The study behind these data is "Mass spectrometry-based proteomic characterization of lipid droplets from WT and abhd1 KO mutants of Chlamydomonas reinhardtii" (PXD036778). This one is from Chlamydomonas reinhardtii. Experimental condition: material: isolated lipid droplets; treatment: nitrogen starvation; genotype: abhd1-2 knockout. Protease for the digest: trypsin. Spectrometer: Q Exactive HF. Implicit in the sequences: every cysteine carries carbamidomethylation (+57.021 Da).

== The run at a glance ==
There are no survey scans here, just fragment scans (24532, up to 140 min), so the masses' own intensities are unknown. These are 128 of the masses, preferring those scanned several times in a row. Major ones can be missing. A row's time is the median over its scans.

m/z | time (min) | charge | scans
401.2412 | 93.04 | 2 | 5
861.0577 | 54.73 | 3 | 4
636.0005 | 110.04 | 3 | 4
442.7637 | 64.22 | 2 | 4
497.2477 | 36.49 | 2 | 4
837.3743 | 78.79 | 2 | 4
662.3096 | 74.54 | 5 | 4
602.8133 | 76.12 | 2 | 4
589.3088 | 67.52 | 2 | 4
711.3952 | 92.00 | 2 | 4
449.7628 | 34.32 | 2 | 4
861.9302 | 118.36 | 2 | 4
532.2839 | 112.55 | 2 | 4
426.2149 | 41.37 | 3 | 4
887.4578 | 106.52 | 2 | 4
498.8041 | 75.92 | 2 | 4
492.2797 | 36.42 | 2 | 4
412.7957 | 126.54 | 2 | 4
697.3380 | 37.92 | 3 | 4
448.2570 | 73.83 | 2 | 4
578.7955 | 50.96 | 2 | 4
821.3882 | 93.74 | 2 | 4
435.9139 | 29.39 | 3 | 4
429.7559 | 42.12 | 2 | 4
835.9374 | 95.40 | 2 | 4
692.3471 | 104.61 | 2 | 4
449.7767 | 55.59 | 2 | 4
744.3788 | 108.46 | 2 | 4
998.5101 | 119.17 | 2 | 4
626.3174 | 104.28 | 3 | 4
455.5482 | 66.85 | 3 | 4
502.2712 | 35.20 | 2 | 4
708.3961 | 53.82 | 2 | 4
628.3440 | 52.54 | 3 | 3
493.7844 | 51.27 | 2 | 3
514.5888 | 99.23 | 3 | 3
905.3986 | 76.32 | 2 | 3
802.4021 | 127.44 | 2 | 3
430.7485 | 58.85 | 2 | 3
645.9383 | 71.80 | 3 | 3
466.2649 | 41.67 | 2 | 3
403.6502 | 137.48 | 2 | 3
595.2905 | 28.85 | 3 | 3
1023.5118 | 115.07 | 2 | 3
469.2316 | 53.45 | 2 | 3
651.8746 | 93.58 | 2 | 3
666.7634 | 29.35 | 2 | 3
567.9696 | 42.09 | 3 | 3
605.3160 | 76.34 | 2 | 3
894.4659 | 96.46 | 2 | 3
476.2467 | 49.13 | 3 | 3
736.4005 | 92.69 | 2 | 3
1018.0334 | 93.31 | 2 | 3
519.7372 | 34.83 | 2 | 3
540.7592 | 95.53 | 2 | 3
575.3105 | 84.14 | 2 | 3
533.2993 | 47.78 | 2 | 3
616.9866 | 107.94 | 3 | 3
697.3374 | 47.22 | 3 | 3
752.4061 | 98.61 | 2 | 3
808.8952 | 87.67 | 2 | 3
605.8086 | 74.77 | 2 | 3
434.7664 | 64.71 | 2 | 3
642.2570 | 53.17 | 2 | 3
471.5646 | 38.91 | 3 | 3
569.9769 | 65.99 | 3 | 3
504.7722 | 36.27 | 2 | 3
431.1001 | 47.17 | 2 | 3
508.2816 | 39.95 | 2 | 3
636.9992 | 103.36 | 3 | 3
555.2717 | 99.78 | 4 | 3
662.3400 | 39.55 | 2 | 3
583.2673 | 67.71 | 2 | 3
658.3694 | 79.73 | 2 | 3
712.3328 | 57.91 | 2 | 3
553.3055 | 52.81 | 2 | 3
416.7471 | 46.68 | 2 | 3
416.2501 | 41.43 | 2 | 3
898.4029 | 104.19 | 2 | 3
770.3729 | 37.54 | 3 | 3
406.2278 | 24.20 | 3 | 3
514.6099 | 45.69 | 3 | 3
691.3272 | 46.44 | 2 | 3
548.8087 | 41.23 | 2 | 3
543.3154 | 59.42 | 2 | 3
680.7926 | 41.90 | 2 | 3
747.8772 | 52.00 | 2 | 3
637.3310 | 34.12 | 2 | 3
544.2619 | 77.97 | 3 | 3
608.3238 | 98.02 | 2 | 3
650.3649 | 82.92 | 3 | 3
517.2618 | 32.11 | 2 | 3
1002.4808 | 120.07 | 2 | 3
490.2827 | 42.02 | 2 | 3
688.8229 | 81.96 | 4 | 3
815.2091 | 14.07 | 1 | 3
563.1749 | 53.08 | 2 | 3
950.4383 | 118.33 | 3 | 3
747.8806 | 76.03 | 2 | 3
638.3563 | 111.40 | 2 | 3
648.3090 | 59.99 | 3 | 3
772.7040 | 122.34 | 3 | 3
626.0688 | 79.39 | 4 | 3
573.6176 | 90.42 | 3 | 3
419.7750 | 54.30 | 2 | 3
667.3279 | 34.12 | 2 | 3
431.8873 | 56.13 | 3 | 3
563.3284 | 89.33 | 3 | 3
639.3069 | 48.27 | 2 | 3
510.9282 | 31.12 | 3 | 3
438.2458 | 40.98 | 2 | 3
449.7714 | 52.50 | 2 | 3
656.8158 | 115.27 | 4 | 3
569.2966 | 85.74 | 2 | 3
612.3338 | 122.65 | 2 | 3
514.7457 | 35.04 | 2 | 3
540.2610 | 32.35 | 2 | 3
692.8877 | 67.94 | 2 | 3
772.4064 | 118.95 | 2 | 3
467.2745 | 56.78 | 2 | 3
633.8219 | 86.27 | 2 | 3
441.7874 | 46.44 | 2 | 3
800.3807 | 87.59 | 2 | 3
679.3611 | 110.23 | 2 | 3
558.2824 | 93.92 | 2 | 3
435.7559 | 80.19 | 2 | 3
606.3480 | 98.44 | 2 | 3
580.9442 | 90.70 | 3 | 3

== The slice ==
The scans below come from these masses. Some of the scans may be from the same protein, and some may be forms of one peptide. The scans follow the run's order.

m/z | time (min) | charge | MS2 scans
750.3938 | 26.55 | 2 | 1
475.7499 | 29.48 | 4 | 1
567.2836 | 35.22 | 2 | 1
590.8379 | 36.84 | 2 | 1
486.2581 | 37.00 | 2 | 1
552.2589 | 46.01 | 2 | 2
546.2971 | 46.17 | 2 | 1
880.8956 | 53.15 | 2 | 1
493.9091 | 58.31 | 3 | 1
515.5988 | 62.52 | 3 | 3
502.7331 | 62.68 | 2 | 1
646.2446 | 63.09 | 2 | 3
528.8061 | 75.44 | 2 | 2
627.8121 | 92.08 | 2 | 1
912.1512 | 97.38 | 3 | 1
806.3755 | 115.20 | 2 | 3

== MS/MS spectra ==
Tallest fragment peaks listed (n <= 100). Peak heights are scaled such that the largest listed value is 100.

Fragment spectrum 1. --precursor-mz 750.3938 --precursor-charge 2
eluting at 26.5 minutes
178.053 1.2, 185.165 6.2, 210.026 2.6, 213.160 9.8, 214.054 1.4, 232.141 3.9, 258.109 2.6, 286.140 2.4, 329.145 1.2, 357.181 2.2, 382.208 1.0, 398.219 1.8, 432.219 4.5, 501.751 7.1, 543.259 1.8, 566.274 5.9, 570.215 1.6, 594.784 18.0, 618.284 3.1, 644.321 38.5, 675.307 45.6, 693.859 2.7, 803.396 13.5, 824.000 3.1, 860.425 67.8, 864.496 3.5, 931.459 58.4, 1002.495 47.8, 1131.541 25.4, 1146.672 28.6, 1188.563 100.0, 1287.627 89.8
Fragment matches: y2 at 232.141, y4 at 432.219, y6 at 618.284, y7 at 675.307, y8 at 803.396, y9 at 860.425, y10 at 931.459, y11 at 1002.495, y11^2+ at 501.751, y12 at 1131.541, y12^2+ at 566.274, y13 at 1188.563, y13^2+ at 594.784, y14 at 1287.627, y14^2+ at 644.321, y15^2+ at 693.859, b2 at 213.160, y5-18 at 543.259, b10-18 at 864.496, a2 at 185.165, int(GEA) at 258.109, int(VGE) at 286.140, int(GEAA) at 329.145
Proposed sequence: LVVGEAAGKGGEAEGR
Confidence in the match: very high, 99%
Protein: Glycoside hydrolase (CHLRE_03g171050v5, A0A2K3DX29)

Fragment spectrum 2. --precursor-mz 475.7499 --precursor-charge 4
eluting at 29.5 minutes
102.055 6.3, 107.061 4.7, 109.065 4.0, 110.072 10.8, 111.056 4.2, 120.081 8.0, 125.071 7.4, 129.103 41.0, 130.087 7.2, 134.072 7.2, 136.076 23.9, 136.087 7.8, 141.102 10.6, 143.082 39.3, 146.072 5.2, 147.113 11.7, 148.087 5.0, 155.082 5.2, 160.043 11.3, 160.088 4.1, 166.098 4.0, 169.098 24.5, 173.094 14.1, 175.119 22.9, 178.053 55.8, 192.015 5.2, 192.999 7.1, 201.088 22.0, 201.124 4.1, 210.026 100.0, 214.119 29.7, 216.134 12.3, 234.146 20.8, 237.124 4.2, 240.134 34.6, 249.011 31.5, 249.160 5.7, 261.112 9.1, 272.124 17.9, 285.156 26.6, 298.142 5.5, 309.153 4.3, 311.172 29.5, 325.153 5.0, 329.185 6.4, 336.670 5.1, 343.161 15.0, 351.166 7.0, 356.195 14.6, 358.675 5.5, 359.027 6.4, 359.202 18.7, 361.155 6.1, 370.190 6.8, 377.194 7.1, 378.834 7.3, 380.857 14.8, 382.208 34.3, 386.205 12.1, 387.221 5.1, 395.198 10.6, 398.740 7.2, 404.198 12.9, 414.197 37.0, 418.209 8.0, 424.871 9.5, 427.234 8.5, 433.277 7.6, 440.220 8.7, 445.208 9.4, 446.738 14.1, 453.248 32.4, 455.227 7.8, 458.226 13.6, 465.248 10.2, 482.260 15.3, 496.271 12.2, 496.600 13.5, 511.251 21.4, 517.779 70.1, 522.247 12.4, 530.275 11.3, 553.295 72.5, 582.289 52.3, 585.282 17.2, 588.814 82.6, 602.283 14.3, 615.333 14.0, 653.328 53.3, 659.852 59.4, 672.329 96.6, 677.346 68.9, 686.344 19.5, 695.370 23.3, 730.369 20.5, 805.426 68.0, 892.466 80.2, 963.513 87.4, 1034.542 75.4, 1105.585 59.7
Fragment matches: y1 at 147.113, y2 at 234.146, y4 at 433.277, y6 at 677.346, y8 at 892.466, y8^2+ at 446.738, y9 at 963.513, y9^2+ at 482.260, y10 at 1034.542, y10^2+ at 517.779, y11 at 1105.585, y11^2+ at 553.295, y12^2+ at 588.814, y14^2+ at 659.852, y15^2+ at 695.370, y16^3+ at 496.271, b2 at 143.082, b3 at 214.119, b4 at 343.161, b5 at 414.197, b6 at 511.251, b7 at 582.289, b8 at 653.328, y1-18 at 129.103, y1-17 at 130.087, y2-18 at 216.134, y13-18^2+ at 615.333, b2-18 at 125.071, b4-18 at 325.153, a5 at 386.205, int(AP-28) at 141.102, int(AP) at 169.098, int(AE) at 201.088, int(APA) at 240.134, int(AAE) at 272.124, int(AAAA) at 285.156, int(EAP) at 298.142, int(APAA) at 311.172, int(PAAAA) at 382.208, int(PAAAAA) at 453.248, immonium E at 102.055
Proposed sequence: AAAEAPAAAAAAASKDEAKSK
Confidence in the match: very high, 99%
Protein: Cytochrome c peroxidase, mitochondrial (CHLRE_09g401886v5, A0A2K3DF40)

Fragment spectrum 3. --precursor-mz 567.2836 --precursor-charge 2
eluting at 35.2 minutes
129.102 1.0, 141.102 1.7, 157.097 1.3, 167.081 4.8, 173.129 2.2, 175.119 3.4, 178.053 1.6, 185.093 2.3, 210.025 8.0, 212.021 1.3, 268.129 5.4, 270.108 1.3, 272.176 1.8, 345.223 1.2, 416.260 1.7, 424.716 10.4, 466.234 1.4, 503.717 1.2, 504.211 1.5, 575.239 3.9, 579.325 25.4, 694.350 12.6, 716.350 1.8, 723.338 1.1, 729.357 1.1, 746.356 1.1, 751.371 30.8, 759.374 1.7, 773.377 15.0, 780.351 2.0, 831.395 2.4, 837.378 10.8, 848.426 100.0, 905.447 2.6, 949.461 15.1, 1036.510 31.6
Fragment matches: y1 at 175.119, y3 at 345.223, y4 at 416.260, y5 at 579.325, y6 at 694.350, y7 at 751.371, y8 at 848.426, y8^2+ at 424.716, y9 at 949.461, y10 at 1036.510, b2 at 185.093, y8-17 at 831.395, y9-18^2+ at 466.234, b2-18 at 167.081, b3-18 at 268.129, a2 at 157.097, int(PGD) at 270.108, int(PGDYA) at 504.211
Proposed sequence: PSTPGDYAAVR
Confidence in the match: very high, 99%
Protein: Cytochrome c peroxidase, mitochondrial (CHLRE_09g401886v5, A0A2K3DF40)

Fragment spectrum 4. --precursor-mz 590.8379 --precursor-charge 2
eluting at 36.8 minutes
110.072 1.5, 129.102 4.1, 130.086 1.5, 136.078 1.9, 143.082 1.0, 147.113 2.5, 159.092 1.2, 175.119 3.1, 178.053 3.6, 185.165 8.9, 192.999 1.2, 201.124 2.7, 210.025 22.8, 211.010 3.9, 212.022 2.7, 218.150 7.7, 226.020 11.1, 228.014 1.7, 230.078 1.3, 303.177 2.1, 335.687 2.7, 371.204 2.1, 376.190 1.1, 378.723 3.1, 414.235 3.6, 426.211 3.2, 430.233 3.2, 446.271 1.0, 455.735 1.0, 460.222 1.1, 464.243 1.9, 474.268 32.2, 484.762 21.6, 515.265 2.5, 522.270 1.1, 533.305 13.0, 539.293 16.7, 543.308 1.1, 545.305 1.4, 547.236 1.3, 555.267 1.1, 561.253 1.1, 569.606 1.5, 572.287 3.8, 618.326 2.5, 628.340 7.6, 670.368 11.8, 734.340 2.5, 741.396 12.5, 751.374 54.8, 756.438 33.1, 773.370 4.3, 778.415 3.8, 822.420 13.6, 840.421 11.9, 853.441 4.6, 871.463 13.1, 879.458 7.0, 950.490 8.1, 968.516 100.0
Fragment matches: y1 at 147.113, y2 at 218.150, y4 at 430.233, y7 at 756.438, y7^2+ at 378.723, y8 at 871.463, y9 at 968.516, y9^2+ at 484.762, y1-18 at 129.102, y1-17 at 130.086, y2-17 at 201.124, a2 at 185.165, int(PDGR) at 426.211, int(PDGRL) at 539.293
Proposed sequence: IVPDGRLPDAK
Confidence in the match: very high, 99%
Protein: Cytochrome c peroxidase, mitochondrial (CHLRE_09g401886v5, A0A2K3DF40)

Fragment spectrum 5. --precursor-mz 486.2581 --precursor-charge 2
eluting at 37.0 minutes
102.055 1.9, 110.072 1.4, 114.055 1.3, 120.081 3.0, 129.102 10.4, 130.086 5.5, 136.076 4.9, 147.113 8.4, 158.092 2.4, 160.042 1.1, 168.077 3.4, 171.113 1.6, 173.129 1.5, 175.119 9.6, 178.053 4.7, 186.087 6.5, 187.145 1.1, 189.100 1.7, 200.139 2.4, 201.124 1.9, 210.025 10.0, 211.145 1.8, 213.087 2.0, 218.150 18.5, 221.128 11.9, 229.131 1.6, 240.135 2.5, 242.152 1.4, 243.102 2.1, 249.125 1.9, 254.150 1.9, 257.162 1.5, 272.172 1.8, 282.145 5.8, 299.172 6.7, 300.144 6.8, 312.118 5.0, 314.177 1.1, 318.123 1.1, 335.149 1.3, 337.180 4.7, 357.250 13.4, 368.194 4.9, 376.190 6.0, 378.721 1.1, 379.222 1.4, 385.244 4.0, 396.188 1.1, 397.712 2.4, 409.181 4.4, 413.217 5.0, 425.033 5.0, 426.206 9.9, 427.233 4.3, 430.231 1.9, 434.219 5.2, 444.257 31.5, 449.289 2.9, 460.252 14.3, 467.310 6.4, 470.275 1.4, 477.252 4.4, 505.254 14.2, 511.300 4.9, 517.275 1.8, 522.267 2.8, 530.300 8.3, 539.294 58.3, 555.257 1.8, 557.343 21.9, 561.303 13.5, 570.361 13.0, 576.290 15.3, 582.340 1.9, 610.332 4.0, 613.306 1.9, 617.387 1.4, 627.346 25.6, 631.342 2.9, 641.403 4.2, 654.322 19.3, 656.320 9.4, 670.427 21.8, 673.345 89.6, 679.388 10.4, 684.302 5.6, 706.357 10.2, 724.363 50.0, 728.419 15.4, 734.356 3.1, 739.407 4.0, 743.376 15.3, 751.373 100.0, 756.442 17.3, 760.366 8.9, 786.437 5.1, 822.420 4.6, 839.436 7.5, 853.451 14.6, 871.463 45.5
Fragment matches: y1 at 175.119, y2 at 335.149, y3 at 434.219, y4 at 505.254, y5 at 576.290, y6 at 673.345, y6^2+ at 337.180, y7 at 786.437, b2 at 186.087, b3 at 299.172, y2-17 at 318.123, y6-17 at 656.320, b2-18 at 168.077, b3-17 at 282.145, a2 at 158.092, p-18^2+ at 477.252
Proposed sequence: QGLPAAVCR
Confidence in the match: very high, 99%
Protein: Endonuclease/exonuclease/phosphatase domain-containing protein (CHLRE_17g733950v5, A0A2K3CR77)

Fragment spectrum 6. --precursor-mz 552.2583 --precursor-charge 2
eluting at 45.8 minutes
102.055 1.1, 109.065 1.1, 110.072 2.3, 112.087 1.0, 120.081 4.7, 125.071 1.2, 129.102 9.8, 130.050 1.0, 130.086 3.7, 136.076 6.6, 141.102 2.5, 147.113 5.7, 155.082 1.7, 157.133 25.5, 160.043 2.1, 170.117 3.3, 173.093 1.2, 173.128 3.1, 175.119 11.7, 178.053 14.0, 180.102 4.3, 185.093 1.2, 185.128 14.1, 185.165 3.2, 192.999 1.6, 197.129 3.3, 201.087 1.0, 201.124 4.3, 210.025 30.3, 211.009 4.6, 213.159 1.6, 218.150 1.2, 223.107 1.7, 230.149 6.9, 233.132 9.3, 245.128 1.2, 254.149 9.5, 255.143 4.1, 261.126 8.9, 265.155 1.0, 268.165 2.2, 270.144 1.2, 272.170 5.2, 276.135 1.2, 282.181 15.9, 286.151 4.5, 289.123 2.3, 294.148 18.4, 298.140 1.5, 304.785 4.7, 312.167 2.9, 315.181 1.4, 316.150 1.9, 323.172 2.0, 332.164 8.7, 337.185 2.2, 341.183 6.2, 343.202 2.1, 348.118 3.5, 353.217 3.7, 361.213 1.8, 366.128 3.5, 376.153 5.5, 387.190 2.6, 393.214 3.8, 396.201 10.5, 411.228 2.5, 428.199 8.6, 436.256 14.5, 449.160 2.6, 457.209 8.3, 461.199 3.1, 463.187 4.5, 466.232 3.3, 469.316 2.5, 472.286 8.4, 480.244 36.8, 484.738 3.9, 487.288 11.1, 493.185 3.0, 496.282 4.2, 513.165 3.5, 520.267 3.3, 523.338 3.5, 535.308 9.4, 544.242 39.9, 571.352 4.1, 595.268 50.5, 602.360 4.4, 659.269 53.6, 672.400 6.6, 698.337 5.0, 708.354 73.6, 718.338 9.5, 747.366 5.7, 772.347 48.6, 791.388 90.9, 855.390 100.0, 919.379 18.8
Fragment matches: y1 at 147.113, y2 at 294.148, y3 at 457.209, y4 at 544.242, y5 at 659.269, y6 at 772.347, y7 at 919.379, b2 at 185.128, b3 at 332.164, y1-18 at 129.102, y1-17 at 130.086, y2-64 at 230.149, y2-18 at 276.135, y3-64 at 393.214, y4-64 at 480.244, y5-64 at 595.268, y6-64 at 708.354, y7-64 at 855.390, b3-64 at 268.165, a2 at 157.133, int(IDS-18) at 298.140, int(IDS) at 316.150, int(DSY-18) at 348.118, int(DSY) at 366.128, int(M(ox)ID) at 376.153, int(M(ox)IDS) at 463.187, int(DSYM(ox)) at 513.165, immonium Y at 136.076
Proposed sequence: ALM(ox)IDSYM(ox)K
Confidence in the match: very high, 99%
Protein: Glycoside hydrolase (CHLRE_03g171050v5, A0A2K3DX29)

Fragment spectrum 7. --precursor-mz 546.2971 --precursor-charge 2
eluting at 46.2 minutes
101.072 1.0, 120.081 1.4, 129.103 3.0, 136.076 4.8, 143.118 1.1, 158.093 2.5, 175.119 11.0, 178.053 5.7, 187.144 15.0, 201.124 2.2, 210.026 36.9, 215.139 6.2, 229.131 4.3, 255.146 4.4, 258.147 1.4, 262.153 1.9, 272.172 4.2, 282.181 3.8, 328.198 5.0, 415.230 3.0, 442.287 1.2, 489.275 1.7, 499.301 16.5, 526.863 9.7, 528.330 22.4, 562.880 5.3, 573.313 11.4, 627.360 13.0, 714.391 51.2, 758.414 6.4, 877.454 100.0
Fragment matches: y1 at 175.119, y2 at 272.172, y5 at 499.301, y6 at 627.360, y7 at 714.391, y8 at 877.454, b2 at 215.139, y1-17 at 158.093, y2-17 at 255.146, a2 at 187.144, immonium Q at 101.072, immonium Y at 136.076
Proposed sequence: TLYSQGGIPR
Confidence in the match: very high, 99%
Protein: Uncharacterized protein (CHLRE_11g467535v5, A8JF47)

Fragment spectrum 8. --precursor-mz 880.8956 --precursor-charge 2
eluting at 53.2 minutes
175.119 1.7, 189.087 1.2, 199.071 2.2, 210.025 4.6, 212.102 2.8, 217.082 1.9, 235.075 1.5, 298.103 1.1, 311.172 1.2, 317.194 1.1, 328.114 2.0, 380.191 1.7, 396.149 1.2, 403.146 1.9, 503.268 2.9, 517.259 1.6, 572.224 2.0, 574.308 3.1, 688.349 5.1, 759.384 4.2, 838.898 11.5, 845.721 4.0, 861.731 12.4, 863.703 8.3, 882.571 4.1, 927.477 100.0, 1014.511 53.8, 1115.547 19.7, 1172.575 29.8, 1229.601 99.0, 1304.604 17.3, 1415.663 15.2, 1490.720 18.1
Fragment matches: y1 at 175.119, y3 at 317.194, y4 at 503.268, y5 at 574.308, y6 at 688.349, y7 at 759.384, y9 at 927.477, y10 at 1014.511, y11 at 1115.547, y12 at 1172.575, y13 at 1229.601, y15 at 1415.663, b2 at 217.082, b4 at 403.146, b2-18 at 199.071, b3-18 at 328.114, a2 at 189.087
Proposed sequence: DTEGEGGTSPAANAWAAR
Confidence in the match: very high, 99%
Protein: Endonuclease/exonuclease/phosphatase domain-containing protein (CHLRE_17g733950v5, A0A2K3CR77)

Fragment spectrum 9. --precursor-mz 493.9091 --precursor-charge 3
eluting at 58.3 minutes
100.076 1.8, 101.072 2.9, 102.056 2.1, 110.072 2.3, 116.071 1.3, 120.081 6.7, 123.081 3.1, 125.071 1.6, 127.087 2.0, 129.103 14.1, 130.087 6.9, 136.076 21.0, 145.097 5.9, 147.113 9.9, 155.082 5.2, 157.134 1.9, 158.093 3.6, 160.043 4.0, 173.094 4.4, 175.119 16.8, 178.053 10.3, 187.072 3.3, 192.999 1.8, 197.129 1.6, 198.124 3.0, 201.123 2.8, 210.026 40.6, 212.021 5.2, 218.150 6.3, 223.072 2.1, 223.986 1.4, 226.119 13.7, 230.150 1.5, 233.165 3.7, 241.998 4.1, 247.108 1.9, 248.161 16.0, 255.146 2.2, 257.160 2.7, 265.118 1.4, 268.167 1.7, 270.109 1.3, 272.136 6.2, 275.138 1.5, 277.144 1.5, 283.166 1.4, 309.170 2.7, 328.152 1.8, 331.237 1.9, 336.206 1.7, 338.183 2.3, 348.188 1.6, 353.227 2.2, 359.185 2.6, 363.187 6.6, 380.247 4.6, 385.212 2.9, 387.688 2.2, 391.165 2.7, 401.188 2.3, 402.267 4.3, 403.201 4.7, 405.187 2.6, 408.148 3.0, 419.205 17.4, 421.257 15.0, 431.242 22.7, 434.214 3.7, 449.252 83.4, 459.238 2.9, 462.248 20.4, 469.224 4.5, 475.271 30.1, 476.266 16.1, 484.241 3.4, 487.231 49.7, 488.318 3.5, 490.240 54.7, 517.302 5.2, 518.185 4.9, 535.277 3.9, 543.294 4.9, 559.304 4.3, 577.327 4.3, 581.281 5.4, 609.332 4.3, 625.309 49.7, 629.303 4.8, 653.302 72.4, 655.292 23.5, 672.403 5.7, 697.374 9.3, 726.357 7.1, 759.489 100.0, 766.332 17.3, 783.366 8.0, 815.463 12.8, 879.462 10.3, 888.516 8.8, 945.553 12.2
Fragment matches: y1 at 147.113, y2 at 248.161, y3 at 363.187, y5 at 655.292, y5^2+ at 328.152, y6 at 783.366, b2^2+ at 158.093, b4 at 487.231, b6 at 697.374, y1-18 at 129.103, y1-17 at 130.087, y2-18 at 230.150, y2-17^2+ at 116.071, y3-18^2+ at 173.094, y6-17 at 766.332, b4-18 at 469.224, a4 at 459.238, immonium Q at 101.072, immonium E at 102.056, immonium Y at 136.076
Proposed sequence: KWDGPLQYEDTK
Confidence in the match: very high, 99%
Protein: Cytochrome c peroxidase, mitochondrial (CHLRE_09g401886v5, A0A2K3DF40)

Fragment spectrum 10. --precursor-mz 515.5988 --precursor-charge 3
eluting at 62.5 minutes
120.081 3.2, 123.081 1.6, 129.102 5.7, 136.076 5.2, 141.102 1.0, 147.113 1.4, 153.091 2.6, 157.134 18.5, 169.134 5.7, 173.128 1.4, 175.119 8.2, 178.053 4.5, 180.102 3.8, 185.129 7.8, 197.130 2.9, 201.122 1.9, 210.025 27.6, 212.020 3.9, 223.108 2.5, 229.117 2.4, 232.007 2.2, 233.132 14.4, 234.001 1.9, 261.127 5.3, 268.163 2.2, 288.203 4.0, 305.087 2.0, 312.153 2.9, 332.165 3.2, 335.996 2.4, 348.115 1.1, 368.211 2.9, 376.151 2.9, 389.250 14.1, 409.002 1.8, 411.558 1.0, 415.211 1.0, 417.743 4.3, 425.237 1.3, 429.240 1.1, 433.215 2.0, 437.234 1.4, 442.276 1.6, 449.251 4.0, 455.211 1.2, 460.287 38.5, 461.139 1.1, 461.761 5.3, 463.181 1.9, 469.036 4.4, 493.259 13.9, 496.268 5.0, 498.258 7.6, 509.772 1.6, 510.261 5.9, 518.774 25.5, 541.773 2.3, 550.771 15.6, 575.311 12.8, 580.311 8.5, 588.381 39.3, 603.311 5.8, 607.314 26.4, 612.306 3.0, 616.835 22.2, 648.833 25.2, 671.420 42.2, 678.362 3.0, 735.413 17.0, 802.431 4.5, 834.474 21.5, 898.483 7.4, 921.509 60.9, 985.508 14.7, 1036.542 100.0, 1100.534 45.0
Against scan 6, the neutral mass is about 441.27 Da heavier. The peaks in common include scan 6's b2 and b3. Shifted by that mass: that scan's y1 to 588.381 (y5 here), y2 to 735.413 (y6 here), y3 to 898.483 (y7 here), y4 to 985.508 (y8 here), y5 to 1100.534 (y9 here).
Fragment matches: y1 at 175.119, y2 at 288.203, y3 at 389.250, y4 at 460.287, y5 at 588.381, y6 at 735.413, y6^2+ at 368.211, y7 at 898.483, y8 at 985.508, y8^2+ at 493.259, y9 at 1100.534, y9^2+ at 550.771, y10^2+ at 607.314, b2 at 185.129, b3 at 332.165, y4-18 at 442.276, y6-64 at 671.420, y8-64 at 921.509, y9-64 at 1036.542, y9-64^2+ at 518.774, y9-18^2+ at 541.773, b3-64 at 268.163, a2 at 157.134, int(M(ox)ID) at 376.151, int(M(ox)IDS) at 463.181, immonium Y at 136.076
Proposed sequence: ALM(ox)IDSYM(ox)KATLR
Confidence in the match: very high, 99%
Protein: Glycoside hydrolase (CHLRE_03g171050v5, A0A2K3DX29)

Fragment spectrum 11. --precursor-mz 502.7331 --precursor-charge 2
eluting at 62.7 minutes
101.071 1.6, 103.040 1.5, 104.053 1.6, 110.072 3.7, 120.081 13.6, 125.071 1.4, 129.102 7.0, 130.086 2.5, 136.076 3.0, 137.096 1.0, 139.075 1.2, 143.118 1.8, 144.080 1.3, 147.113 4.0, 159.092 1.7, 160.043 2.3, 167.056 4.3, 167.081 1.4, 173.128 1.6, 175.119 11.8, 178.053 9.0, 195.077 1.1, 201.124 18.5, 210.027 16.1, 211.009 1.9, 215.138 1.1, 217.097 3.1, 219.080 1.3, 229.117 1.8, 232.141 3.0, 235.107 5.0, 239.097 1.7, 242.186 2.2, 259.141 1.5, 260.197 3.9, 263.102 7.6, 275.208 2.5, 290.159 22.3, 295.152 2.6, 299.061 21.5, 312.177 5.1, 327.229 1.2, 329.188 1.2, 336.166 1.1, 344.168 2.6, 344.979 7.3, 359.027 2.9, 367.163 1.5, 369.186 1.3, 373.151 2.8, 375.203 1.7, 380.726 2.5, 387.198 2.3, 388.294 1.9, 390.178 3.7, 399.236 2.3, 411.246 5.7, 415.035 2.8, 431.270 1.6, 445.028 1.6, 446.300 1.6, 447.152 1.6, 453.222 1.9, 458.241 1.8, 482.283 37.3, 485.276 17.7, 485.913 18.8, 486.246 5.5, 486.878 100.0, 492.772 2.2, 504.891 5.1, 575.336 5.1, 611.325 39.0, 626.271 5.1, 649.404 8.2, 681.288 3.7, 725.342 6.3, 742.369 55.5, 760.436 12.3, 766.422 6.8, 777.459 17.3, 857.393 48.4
Fragment matches: y1 at 175.119, y2 at 312.177, y3 at 411.246, y4 at 482.283, y5 at 611.325, y6 at 742.369, y7 at 857.393, b2 at 263.102, y2-17 at 295.152, y6-17 at 725.342, a2 at 235.107, int(DMEA) at 447.152, immonium M at 104.053, immonium H at 110.072, immonium F at 120.081
Proposed sequence: FDMEAVHR
Confidence in the match: very high, 99%
Protein: Glycoside hydrolase (CHLRE_03g171050v5, A0A2K3DX29)

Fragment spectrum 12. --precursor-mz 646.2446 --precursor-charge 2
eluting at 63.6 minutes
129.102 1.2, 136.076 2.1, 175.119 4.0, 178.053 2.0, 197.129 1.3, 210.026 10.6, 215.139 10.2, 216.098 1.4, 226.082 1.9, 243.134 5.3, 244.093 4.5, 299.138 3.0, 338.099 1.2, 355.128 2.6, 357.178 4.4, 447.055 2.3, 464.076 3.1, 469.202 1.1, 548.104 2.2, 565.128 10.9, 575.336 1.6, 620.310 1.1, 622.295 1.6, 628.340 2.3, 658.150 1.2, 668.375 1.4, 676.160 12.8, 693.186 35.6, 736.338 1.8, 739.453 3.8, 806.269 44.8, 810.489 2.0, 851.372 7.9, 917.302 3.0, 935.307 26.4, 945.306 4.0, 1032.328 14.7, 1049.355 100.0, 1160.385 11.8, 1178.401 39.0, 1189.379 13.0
Fragment matches: none made
Proposed sequence: none found

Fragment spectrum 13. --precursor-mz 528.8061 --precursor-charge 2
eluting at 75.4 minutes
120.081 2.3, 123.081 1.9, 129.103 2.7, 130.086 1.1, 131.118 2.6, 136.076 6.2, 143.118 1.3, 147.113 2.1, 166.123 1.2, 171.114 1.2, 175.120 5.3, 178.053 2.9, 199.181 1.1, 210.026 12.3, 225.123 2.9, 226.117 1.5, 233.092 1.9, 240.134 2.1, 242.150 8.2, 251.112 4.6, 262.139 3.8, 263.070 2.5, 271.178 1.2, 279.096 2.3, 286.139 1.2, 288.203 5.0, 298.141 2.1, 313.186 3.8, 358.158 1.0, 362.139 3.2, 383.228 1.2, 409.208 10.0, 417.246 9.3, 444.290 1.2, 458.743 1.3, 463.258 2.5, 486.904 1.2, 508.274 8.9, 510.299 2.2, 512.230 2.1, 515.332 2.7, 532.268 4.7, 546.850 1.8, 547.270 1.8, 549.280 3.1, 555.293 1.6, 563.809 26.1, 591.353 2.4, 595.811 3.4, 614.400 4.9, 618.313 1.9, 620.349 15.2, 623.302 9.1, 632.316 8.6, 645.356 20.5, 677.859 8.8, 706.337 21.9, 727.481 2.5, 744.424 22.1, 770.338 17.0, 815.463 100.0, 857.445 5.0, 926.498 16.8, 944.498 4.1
Fragment matches: y1 at 175.120, y2 at 288.203, y3 at 417.246, y4 at 532.268, y5 at 645.356, y6 at 744.424, y7 at 815.463, b2 at 242.150, b3 at 313.186, y2-17 at 271.178, y8-17 at 926.498, y8-18^2+ at 463.258, b2-17 at 225.123, int(AV-28) at 143.118, int(AV) at 171.114
Proposed sequence: LQAVIDELR
Confidence in the match: very high, 99%
Protein: Endonuclease/exonuclease/phosphatase domain-containing protein (CHLRE_17g733950v5, A0A2K3CR77)

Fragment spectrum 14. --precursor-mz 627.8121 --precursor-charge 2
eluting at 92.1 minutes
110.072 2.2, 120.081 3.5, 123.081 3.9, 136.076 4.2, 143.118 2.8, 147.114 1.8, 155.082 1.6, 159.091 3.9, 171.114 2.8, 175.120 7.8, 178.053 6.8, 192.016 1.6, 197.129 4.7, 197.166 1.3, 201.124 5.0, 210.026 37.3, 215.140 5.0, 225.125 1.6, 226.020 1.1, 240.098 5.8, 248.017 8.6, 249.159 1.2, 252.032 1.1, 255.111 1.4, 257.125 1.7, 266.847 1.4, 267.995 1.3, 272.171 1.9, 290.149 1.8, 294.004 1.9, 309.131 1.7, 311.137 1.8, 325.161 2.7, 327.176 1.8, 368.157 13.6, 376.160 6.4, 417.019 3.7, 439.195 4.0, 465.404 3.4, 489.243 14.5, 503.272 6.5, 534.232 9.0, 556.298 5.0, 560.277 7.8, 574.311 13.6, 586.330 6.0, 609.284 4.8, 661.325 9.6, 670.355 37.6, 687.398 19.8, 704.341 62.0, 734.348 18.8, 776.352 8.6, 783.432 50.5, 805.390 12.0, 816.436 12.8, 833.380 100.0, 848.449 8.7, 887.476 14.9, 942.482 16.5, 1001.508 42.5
Fragment matches: y1 at 175.120, y4 at 503.272, y5 at 574.311, y6 at 687.398, y7 at 816.436, y8 at 887.476, b2 at 240.098, b3 at 368.157, b4 at 439.195, b7-18 at 734.348, b8-18 at 805.390, immonium W at 159.091
Proposed sequence: (pyro)-QQQAELAAAWR
Confidence in the match: very high, 99%
Protein: Endonuclease/exonuclease/phosphatase domain-containing protein (CHLRE_17g733950v5, A0A2K3CR77)

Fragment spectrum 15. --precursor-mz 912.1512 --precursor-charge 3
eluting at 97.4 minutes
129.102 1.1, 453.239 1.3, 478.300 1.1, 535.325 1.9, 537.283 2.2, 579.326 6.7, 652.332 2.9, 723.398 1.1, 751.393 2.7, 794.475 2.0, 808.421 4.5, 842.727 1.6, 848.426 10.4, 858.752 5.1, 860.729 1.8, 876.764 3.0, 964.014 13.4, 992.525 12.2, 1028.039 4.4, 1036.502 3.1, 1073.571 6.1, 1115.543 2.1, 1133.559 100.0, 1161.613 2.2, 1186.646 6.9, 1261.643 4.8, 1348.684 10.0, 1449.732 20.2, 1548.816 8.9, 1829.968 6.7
Compared with scan 3, the neutral mass is about 1600.88 Da heavier. Recurring here: scan 3's y5, y8 and y10.
Fragment matches: y5 at 579.326, y8 at 848.426, y10 at 1036.502, y11 at 1133.559, y12 at 1261.643, y13 at 1348.684, y14 at 1449.732, y15 at 1548.816, y18 at 1829.968, y19^2+ at 964.014, y21^2+ at 1028.039, y24^2+ at 1161.613, b8 at 751.393, b9 at 808.421, b12 at 1073.571, b13 at 1186.646, b21^2+ at 992.525, y11-18 at 1115.543, a8 at 723.398, int(PPALV) at 478.300
Proposed sequence: VPESGPLAGPPALVTSKPSTPGDYAAVR
Confidence in the match: very high, 99%
Protein: Cytochrome c peroxidase, mitochondrial (CHLRE_09g401886v5, A0A2K3DF40)

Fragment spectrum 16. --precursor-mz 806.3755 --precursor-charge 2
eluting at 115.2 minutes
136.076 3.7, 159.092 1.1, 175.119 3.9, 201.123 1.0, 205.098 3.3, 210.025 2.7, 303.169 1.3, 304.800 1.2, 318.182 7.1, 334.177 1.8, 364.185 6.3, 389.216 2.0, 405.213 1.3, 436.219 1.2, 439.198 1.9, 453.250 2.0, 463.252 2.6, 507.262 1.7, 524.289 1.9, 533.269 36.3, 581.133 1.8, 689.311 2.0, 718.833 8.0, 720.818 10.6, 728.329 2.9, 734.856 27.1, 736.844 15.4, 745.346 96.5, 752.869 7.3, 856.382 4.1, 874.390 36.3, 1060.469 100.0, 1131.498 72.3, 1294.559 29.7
Fragment matches: y1 at 175.119, y3 at 389.216, y5 at 533.269, y7 at 745.346, y8 at 874.390, y9 at 1060.469, y10 at 1131.498, y11 at 1294.559, b2 at 205.098, b3 at 318.182, y7-17 at 728.329, y8-18 at 856.382, int(GLY) at 334.177, int(GLYA) at 405.213, immonium Y at 136.076, immonium W at 159.092
Proposed sequence: FGLYAWEPDGSVDR
Confidence in the match: very high, 99%
Protein: Glycoside hydrolase (CHLRE_03g171050v5, A0A2K3DX29)

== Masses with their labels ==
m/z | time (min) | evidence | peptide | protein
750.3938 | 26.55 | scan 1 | LVVGEAAGKGGEAEGR | Glycoside hydrolase (A0A2K3DX29)
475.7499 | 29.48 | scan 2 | AAAEAPAAAAAAASKDEAKSK | Cytochrome c peroxidase, mitochondrial (A0A2K3DF40)
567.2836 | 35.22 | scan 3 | PSTPGDYAAVR | Cytochrome c peroxidase, mitochondrial (A0A2K3DF40)
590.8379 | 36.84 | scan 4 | IVPDGRLPDAK | Cytochrome c peroxidase, mitochondrial (A0A2K3DF40)
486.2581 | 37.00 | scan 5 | QGLPAAVCR | Endonuclease/exonuclease/phosphatase domain-containing protein (A0A2K3CR77)
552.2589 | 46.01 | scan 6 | ALM(ox)IDSYM(ox)K | Glycoside hydrolase (A0A2K3DX29)
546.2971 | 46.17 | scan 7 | TLYSQGGIPR | Uncharacterized protein (A8JF47)
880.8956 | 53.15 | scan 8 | DTEGEGGTSPAANAWAAR | Endonuclease/exonuclease/phosphatase domain-containing protein (A0A2K3CR77)
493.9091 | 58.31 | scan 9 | KWDGPLQYEDTK | Cytochrome c peroxidase, mitochondrial (A0A2K3DF40)
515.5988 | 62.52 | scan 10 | ALM(ox)IDSYM(ox)KATLR | Glycoside hydrolase (A0A2K3DX29)
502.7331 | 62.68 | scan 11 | FDMEAVHR | Glycoside hydrolase (A0A2K3DX29)
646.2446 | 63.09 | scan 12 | unknown | -
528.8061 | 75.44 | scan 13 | LQAVIDELR | Endonuclease/exonuclease/phosphatase domain-containing protein (A0A2K3CR77)
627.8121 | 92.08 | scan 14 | (pyro)-QQQAELAAAWR | Endonuclease/exonuclease/phosphatase domain-containing protein (A0A2K3CR77)
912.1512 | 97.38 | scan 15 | VPESGPLAGPPALVTSKPSTPGDYAAVR | Cytochrome c peroxidase, mitochondrial (A0A2K3DF40)
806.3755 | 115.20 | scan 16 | FGLYAWEPDGSVDR | Glycoside hydrolase (A0A2K3DX29)

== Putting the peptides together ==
- Scans 1, 6, 10, 11 and 16: 5 peptides of Glycoside hydrolase (CHLRE_03g171050v5, A0A2K3DX29). These scans cover residues 107-114, 371-383, 413-426 and 484-499 of its 508 residues.
- Scans 2, 3, 4, 9 and 15: 5 peptides of Cytochrome c peroxidase, mitochondrial (CHLRE_09g401886v5, A0A2K3DF40). These scans cover residues 40-60, 87-114, 228-238 and 305-316 of its 372 residues.
- Scans 5, 8, 13 and 14: 4 peptides of Endonuclease/exonuclease/phosphatase domain-containing protein (CHLRE_17g733950v5, A0A2K3CR77). These scans cover residues 59-67, 216-226 and 309-335 of its 406 residues.